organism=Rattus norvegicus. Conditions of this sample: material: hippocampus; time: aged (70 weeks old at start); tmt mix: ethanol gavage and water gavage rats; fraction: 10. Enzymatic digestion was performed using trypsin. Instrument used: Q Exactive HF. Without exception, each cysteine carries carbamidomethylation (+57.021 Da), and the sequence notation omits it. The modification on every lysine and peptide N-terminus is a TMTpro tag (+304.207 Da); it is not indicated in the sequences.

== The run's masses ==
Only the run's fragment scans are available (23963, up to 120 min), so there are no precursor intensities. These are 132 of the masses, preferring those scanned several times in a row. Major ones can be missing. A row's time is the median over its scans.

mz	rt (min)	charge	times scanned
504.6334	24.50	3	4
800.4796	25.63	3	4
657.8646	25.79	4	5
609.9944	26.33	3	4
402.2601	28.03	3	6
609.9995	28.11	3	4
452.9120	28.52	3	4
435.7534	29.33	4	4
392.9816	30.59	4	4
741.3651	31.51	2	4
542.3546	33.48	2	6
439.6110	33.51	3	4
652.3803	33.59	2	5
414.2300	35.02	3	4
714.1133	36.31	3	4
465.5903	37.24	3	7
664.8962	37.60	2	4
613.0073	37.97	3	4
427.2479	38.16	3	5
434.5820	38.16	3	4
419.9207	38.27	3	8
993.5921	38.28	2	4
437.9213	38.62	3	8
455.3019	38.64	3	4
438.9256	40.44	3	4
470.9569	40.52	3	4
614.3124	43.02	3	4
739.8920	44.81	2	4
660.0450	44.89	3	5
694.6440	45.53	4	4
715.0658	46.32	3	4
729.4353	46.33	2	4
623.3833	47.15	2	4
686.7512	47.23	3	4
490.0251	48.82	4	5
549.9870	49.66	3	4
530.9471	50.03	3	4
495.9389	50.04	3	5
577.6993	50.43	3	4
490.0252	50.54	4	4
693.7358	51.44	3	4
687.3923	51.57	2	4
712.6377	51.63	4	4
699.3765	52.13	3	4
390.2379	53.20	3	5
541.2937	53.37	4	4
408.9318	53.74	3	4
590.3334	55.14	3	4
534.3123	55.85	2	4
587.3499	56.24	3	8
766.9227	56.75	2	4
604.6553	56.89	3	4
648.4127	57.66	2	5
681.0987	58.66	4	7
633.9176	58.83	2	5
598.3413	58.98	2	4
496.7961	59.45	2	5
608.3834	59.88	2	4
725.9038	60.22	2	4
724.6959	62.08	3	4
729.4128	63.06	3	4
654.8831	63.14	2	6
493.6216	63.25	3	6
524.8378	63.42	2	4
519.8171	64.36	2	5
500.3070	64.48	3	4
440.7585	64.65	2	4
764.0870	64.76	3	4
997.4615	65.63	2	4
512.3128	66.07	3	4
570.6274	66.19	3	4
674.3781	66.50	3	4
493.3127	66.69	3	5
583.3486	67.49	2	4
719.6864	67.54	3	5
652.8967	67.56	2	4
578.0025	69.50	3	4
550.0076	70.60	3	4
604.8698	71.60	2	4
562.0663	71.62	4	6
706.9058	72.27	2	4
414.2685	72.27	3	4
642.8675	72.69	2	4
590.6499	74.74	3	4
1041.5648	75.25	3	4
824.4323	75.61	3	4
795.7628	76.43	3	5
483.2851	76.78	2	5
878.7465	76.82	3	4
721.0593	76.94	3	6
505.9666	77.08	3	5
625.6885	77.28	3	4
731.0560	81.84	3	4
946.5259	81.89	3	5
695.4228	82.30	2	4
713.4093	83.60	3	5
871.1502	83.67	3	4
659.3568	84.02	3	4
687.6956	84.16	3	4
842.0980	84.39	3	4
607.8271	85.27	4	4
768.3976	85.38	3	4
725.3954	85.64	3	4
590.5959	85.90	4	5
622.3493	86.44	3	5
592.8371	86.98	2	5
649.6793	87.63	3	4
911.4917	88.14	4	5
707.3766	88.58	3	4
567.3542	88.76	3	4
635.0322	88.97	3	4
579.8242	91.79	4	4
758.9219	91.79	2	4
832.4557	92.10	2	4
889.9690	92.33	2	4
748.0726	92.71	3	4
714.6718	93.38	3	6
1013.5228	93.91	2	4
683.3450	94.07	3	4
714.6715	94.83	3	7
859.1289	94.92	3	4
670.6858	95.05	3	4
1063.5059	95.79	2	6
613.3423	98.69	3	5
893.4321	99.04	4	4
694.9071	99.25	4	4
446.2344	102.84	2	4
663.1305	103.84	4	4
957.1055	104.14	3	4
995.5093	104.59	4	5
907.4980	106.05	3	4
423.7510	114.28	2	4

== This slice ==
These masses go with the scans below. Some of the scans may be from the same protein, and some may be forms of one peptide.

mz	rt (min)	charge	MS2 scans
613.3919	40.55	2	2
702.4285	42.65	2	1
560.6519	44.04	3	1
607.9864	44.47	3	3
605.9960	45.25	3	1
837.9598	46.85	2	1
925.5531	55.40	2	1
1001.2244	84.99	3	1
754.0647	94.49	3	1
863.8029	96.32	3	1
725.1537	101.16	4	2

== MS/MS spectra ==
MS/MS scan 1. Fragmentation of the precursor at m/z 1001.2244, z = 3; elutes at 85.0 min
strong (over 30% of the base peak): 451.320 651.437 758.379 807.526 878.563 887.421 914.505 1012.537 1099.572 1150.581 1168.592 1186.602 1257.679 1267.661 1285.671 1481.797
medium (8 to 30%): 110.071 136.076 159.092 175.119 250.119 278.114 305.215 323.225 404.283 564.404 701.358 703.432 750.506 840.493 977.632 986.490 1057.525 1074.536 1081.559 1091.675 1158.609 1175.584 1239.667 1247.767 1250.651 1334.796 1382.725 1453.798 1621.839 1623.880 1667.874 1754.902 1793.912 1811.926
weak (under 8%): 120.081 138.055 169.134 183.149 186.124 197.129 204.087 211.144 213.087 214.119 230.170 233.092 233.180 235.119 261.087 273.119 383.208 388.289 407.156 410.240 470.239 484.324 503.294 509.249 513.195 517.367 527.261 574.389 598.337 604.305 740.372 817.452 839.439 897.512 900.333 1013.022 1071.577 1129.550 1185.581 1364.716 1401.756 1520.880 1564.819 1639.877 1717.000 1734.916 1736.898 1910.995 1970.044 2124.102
Peak annotations: 110.071: immonium H | 159.092: immonium W | 169.134: int(VP-CO) | 186.124: int(VN-CO) | 197.129: int(VP) | 214.119: int(VN) | 305.215: tag ion | 383.208: int(PVW) | 404.283: b1 | 451.320: y1 | 470.239: int(PVWS) | 517.367: b2 | 527.261: int(PVWSG) | 564.404: y2 | 574.389: b3 | 651.437: y3 | 703.432: b4 | 750.506: y4 | 807.526: y5 | 840.493: b5 | 878.563: y6 | 897.512: b6 | 977.632: y7 | 1012.537: b7 | 1013.022: b17^2+ | 1071.577: a8 | 1081.559: b8-H2O | 1091.675: y8 | 1099.572: b8 | 1158.609: a9 | 1168.592: b9-H2O | 1186.602: b9 | 1247.767: y10 | 1257.679: a10 | 1267.661: b10-H2O | 1285.671: b10 | 1334.796: y11 | 1364.716: b11-H2O | 1382.725: b11 | 1453.798: a12 | 1481.797: b12 | 1520.880: y12 | 1639.877: a13 | 1667.874: b13 | 1717.000: y14 | 1736.898: b14-H2O | 1754.902: b14 | 1793.912: b15-H2O | 1811.926: b15 | 1910.995: b16 | 2124.102: b18
What it could be:
  VLGEHGDSSVPVWSGVNVAGVSLK | very strong

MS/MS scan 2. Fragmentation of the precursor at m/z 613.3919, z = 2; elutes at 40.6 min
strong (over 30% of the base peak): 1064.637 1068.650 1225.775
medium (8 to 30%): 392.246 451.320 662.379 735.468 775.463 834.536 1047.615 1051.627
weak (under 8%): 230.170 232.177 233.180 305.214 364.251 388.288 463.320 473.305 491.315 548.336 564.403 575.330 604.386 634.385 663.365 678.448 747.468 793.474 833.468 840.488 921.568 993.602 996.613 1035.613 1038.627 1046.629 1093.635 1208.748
Peak annotations: 305.214: tag ion | 451.320: y1 | 548.336: b3 | 564.403: y2 | 604.386: precursor-H2O^2+ | 634.385: a5 | 662.379: b5 | 678.448: y4 | 747.468: y5-H2O | 775.463: b6 | 1225.775: precursor
What it could be:
  GVSGGLK | weak
  GVSGLGK | very weak
The peaks leave doubt about the order of one residue pair.

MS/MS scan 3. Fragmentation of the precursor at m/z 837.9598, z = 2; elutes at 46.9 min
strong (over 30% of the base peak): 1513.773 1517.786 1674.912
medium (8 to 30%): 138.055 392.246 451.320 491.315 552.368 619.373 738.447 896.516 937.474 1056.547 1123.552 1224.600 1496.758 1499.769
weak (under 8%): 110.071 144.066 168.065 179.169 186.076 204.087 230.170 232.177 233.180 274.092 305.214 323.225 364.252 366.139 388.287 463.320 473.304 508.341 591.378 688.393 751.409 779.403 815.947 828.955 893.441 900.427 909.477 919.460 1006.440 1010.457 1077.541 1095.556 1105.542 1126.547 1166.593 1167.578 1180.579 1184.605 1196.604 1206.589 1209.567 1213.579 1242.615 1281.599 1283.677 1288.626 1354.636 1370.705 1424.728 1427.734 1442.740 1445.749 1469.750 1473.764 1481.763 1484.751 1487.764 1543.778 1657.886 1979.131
Peak annotations: 305.214: tag ion | 364.252: a1 | 392.246: b1 | 451.320: y1 | 463.320: a2 | 473.304: b2-H2O | 491.315: b2 | 552.368: y2 | 591.378: a3 | 619.373: b3 | 738.447: y3 | 751.409: a4 | 779.403: b4 | 828.955: precursor-H2O^2+ | 896.516: y5 | 909.477: a6 | 919.460: b6-H2O | 937.474: b6 | 1056.547: y6 | 1095.556: a7 | 1105.542: b7-H2O | 1123.552: b7 | 1166.593: y7-H2O | 1167.578: y7-NH3 | 1184.605: y7 | 1196.604: a8 | 1206.589: b8-H2O | 1224.600: b8 | 1283.677: y8 | 1674.912: precursor
What it could be:
  SVQCGTWTK | very strong

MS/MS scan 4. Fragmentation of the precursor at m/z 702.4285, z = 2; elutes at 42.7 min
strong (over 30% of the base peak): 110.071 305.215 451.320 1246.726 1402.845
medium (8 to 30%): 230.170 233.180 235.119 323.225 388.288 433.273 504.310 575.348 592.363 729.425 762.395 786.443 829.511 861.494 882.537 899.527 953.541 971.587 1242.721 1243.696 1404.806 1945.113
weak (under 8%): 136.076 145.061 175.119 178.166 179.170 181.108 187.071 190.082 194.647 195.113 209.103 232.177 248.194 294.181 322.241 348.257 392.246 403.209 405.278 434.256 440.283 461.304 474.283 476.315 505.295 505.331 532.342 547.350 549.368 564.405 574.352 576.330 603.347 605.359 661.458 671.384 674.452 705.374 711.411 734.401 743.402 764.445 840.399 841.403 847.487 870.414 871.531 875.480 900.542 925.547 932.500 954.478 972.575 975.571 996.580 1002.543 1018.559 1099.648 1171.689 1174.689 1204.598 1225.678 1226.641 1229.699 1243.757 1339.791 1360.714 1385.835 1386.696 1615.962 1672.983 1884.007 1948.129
Peak annotations: 305.215: tag ion | 405.278: a1 | 433.273: b1 | 451.320: y1 | 476.315: a2 | 504.310: b2 | 547.350: a3 | 564.405: y2 | 575.348: b3 | 661.458: y3 | 743.402: b5 | 829.511: y5 | 882.537: y6-H2O | 900.542: y6 | 925.547: a7 | 953.541: b7 | 971.587: y7
What it could be:
  QAAE[Dehydrated]GPLK | strong

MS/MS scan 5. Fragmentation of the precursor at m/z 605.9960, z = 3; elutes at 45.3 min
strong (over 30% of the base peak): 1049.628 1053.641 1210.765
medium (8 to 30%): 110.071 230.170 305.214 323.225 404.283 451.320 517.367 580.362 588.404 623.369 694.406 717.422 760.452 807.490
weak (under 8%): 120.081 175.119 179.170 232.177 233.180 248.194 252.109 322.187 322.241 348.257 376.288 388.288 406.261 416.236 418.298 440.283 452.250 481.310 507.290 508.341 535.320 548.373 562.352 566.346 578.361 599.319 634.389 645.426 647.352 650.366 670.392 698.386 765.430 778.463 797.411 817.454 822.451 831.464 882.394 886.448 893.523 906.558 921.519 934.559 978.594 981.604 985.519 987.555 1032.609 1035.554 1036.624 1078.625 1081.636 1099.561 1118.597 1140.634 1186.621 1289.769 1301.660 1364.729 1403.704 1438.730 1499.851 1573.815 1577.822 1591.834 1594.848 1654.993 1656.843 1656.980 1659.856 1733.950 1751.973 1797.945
Peak annotations: 110.071: immonium H | 120.081: immonium F | 305.214: tag ion | 416.236: y4^2+ | 451.320: y1 | 452.250: b1 | 535.320: b2-CH4SO | 562.352: y2-H2O | 580.362: y2 | 599.319: b2 | 634.389: b3-CH4SO | 670.392: a3 | 698.386: b3 | 717.422: y3 | 765.430: b4-CH4SO | 822.451: b5-CH4SO | 831.464: y4 | 886.448: b5 | 921.519: b6-CH4SO | 985.519: b6 | 987.555: y6 | 1099.561: b7 | 1118.597: y7 | 1301.660: b9-CH4SO | 1364.729: y9
What it could be:
  M[Oxidation]FVMGVNHEK | very strong

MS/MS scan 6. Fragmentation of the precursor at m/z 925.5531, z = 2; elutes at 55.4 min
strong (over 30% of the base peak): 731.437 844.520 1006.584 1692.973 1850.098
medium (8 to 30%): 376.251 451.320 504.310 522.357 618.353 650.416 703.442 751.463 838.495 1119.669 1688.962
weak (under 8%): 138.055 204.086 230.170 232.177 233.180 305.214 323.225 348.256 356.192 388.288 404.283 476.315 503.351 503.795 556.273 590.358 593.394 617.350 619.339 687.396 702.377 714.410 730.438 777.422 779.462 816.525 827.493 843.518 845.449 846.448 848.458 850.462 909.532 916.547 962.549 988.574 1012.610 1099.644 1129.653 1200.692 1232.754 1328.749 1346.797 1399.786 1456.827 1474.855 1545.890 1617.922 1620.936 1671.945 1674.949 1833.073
Peak annotations: 305.214: tag ion | 348.256: a1 | 356.192: int(QNI) | 376.251: b1 | 451.320: y1 | 476.315: a2 | 503.795: y8^2+ | 504.310: b2 | 522.357: y2 | 590.358: a3 | 593.394: y3 | 618.353: b3 | 650.416: y4 | 703.442: a4 | 714.410: b4-NH3 | 731.437: b4 | 751.463: y5 | 816.525: a5 | 827.493: b5-NH3 | 838.495: y6 | 844.520: b5 | 909.532: y7 | 916.547: precursor-H2O^2+ | 988.574: y8-H2O | 1006.584: y8 | 1012.610: b7 | 1099.644: b8 | 1119.669: y9 | 1200.692: b9 | 1232.754: y10 | 1328.749: b11 | 1346.797: y11 | 1399.786: b12 | 1474.855: y12 | 1850.098: precursor
What it could be:
  AQNIIPASTGAAK | very strong

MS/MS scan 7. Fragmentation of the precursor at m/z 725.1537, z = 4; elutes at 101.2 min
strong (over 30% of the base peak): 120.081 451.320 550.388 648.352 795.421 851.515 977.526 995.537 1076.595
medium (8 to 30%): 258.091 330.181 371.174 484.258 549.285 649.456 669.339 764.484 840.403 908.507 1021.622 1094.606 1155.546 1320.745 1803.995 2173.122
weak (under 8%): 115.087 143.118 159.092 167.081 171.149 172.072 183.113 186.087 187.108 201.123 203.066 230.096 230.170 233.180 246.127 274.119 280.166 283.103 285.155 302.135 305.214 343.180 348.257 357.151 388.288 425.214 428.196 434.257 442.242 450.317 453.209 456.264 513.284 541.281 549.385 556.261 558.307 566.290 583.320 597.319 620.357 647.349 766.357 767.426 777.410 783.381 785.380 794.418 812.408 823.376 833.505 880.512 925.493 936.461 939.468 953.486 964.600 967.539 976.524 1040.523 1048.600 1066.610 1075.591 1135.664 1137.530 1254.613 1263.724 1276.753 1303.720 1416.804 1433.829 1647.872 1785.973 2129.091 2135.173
Peak annotations: 120.081: immonium F | 172.072: int(NG) | 183.113: int(LS-H2O) | 186.087: int(GQ) | 187.108: int(SV) | 201.123: int(LS) | 203.066: int(SD) | 230.096: int(PC-CO) | 258.091: int(PC) | 285.155: int(NGI) | 302.135: int(SDV) | 305.214: tag ion | 357.151: int(GQNG) | 371.174: int(PCI) | 434.257: b1 | 451.320: y1 | 484.258: int(PCIL) | 541.281: int(PCILG) | 549.285: b2 | 550.388: y2 | 620.357: a3 | 648.352: b3 | 649.456: y3 | 669.339: int(PCILGQ) | 764.484: y4 | 767.426: a4 | 777.410: b4-H2O | 795.421: b4 | 833.505: y5-H2O | 851.515: y5 | 880.512: a5 | 908.507: b5 | 964.600: y6 | 967.539: a6 | 977.526: b6-H2O | 995.537: b6 | 1021.622: y7 | 1066.610: a7 | 1076.595: b7-H2O | 1094.606: b7 | 1135.664: y8 | 1263.724: y9 | 1303.720: y10-NH3 | 1320.745: y10 | 1416.804: y11-NH3 | 1433.829: y11 | 1785.973: y14-H2O | 1803.995: y14
What it could be:
  EDVFLSVPCILGQNGISDVVK | very strong

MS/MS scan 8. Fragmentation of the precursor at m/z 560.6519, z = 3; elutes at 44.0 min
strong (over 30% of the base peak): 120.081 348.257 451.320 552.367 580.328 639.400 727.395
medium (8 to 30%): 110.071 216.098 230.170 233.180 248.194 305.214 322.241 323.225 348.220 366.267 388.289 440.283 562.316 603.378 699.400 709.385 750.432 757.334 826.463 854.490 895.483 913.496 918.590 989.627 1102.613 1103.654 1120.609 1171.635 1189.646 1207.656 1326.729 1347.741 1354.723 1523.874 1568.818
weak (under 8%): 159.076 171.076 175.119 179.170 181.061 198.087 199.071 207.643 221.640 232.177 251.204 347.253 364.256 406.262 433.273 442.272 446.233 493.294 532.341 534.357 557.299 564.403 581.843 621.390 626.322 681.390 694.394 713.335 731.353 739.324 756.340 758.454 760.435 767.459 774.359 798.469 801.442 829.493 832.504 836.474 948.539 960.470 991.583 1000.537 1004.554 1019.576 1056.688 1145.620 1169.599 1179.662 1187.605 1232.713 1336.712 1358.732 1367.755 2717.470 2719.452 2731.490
Peak annotations: 120.081: immonium F | 305.214: tag ion | 406.262: b1 | 451.320: y1 | 493.294: b2 | 534.357: y2-H2O | 552.367: y2 | 562.316: b3-H2O | 580.328: b3 | 621.390: y3-H2O | 639.400: y3 | 699.400: a4 | 709.385: b4-H2O | 727.395: b4 | 750.432: y4-NH3 | 767.459: y4 | 798.469: a5 | 826.463: b5 | 836.474: y5-H2O | 854.490: y5 | 895.483: b6-H2O | 913.496: b6
What it could be:
  TSSFVSQSTK | very strong

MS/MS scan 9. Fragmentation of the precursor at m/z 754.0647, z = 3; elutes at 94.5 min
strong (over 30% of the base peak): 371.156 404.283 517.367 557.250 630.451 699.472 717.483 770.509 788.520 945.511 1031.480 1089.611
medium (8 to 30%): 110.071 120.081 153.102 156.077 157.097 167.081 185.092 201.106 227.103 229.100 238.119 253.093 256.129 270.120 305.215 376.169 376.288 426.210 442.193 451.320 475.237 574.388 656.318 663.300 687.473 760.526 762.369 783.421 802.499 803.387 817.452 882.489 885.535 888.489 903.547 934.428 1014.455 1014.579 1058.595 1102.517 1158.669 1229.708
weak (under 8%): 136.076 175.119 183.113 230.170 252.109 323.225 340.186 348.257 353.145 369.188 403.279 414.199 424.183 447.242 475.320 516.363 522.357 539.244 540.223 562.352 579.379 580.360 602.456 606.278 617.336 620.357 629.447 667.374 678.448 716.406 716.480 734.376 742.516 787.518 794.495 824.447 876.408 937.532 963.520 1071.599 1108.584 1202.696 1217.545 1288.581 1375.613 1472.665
Peak annotations: 110.071: immonium H | 120.081: immonium F | 156.077: y1 | 157.097: int(GV) | 167.081: int(PS-H2O) | 185.092: int(PS) | 201.106: int(PM-CO) | 229.100: int(PM) | 238.119: int(SAP-H2O) | 252.109: y2-H2O | 253.093: y2-NH3 | 256.129: int(SAP) | 270.120: y2 | 305.215: tag ion | 369.188: y3 | 371.156: int(PSAD) | 376.169: int(PMF) | 376.288: a1 | 404.283: b1 | 426.210: y4 | 442.193: int(PSADA) | 475.237: int(PMFV) | 517.367: b2 | 539.244: int(PSADAP) | 540.223: y5-NH3 | 557.250: y5 | 602.456: a3 | 606.278: int(PMFVM) | 630.451: b3 | 656.318: y6 | 663.300: int(PMFVMG) | 699.472: b4-H2O | 717.483: b4 | 760.526: a5 | 770.509: b5-H2O | 788.520: b5 | 803.387: y7 | 934.428: y8 | 1014.455: y9-NH3 | 1031.480: y9 | 1102.517: y10 | 1158.669: b9 | 1217.545: y11 | 1229.708: b10 | 1288.581: y12 | 1375.613: y13 | 1472.665: y14
What it could be:
  VIISAPSADAPMFVMGVNH | very strong

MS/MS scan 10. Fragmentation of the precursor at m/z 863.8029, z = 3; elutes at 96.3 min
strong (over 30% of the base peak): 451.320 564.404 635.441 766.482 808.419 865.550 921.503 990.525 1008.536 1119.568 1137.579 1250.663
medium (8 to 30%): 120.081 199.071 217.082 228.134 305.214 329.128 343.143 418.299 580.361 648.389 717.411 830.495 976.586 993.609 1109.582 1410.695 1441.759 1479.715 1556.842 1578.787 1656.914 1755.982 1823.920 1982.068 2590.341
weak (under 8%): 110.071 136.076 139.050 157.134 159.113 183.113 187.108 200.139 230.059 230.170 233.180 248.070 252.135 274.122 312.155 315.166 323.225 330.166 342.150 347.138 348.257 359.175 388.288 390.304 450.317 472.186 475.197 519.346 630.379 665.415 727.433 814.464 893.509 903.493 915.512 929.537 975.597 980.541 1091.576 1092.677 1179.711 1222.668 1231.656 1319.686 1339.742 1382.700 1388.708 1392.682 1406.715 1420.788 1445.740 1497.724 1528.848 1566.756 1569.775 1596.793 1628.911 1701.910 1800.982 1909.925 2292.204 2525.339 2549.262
Peak annotations: 159.113: int(SV-CO) | 187.108: int(SV) | 199.071: int(SE-H2O) | 200.139: int(VQ-CO) | 217.082: int(SE) | 228.134: int(VQ) | 230.059: int(CS-H2O) | 248.070: int(CS) | 274.122: int(CL) | 305.214: tag ion | 312.155: int(LSE-H2O) | 315.166: int(SVQ) | 329.128: int(CSV-H2O) | 330.166: int(LSE) | 347.138: int(CSV) | 359.175: int(QVM) | 390.304: a1 | 418.299: b1 | 451.320: y1 | 475.197: int(CSVQ) | 519.346: b2 | 564.404: y2 | 630.379: b3-H2O | 635.441: y3 | 648.389: b3 | 766.482: y4 | 808.419: b4 | 865.550: y5 | 893.509: a5 | 903.493: b5-H2O | 921.503: b5 | 976.586: y6-NH3 | 980.541: a6 | 990.525: b6-H2O | 993.609: y6 | 1008.536: b6 | 1092.677: y7 | 1109.582: a7 | 1119.568: b7-H2O | 1137.579: b7 | 1179.711: y8 | 1222.668: a8 | 1250.663: b8 | 1339.742: y9 | 1382.700: a9 | 1392.682: b9-H2O | 1410.695: b9 | 1479.715: b10-H2O | 1497.724: b10 | 1578.787: b11-H2O | 1596.793: b11 | 1823.920: b13
What it could be:
  ITECLSELCSVQVMALK | very strong

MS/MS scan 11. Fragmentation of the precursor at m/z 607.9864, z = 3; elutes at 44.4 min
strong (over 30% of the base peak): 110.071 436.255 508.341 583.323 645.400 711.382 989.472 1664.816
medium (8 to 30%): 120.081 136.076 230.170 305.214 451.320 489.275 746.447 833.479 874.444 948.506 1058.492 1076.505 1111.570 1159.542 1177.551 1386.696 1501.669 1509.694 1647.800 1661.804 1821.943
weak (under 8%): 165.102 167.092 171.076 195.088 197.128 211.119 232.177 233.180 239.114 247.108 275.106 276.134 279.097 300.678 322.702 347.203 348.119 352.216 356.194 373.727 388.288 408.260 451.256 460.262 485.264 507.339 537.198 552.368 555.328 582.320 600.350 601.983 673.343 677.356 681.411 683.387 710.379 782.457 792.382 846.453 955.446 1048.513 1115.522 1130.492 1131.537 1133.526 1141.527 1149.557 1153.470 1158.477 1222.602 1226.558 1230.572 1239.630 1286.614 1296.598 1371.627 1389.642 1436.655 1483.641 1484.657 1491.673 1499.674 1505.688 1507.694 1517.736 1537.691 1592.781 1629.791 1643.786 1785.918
Peak annotations: 110.071: immonium H | 120.081: immonium F | 136.076: immonium Y | 167.092: int(HG-CO) | 195.088: int(HG) | 211.119: int(TH-CO) | 239.114: int(TH) | 276.134: int(FQ) | 279.097: int(YD) | 305.214: tag ion | 373.727: y4^2+ | 408.260: a1 | 436.255: b1 | 451.320: y1 | 508.341: y2 | 555.328: a2 | 583.323: b2 | 601.983: precursor-H2O^3+ | 645.400: y3 | 683.387: a3 | 711.382: b3 | 746.447: y4 | 833.479: y5 | 846.453: a4 | 874.444: b4 | 948.506: y6 | 989.472: b5 | 1048.513: a6 | 1058.492: b6-H2O | 1076.505: b6 | 1111.570: y7 | 1149.557: a7 | 1159.542: b7-H2O | 1177.551: b7 | 1222.602: y8-NH3 | 1239.630: y8 | 1296.598: b8-H2O | 1371.627: b9 | 1386.696: y9 | 1821.943: precursor
What it could be:
  MFQYDSTHGK | very strong

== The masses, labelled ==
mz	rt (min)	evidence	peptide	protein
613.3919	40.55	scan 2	GVSGGLK (uncertain)	-
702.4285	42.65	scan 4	QAAE[Dehydrated]GPLK	Gapdh
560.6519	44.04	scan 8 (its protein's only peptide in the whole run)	TSSFVSQSTK	Ttll1 (rests on one peptide)
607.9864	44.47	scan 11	MFQYDSTHGK	Gapdh
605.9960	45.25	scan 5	M[Oxidation]FVMGVNHEK	Gapdh
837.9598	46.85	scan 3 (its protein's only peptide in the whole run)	SVQCGTWTK	Neto1 (rests on one peptide)
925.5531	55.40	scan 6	AQNIIPASTGAAK	Gapdh
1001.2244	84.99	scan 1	VLGEHGDSSVPVWSGVNVAGVSLK	Ldha
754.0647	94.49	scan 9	VIISAPSADAPMFVMGVNH	Gapdh
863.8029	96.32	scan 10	ITECLSELCSVQVMALK	Tnpo3
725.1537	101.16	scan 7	EDVFLSVPCILGQNGISDVVK	Ldha

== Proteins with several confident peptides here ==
- Scans 1 and 7: 2 peptides of L-lactate dehydrogenase A chain (Ldha, P04642). These scans cover residues 189-212 and 285-305 of its 332 residues.
- Scans 4, 5, 6, 9 and 11: 5 peptides of Glyceraldehyde-3-phosphate dehydrogenase (Gapdh, P04797). These scans cover residues 44-53, 117-137, 201-213 and 262-269 of its 333 residues.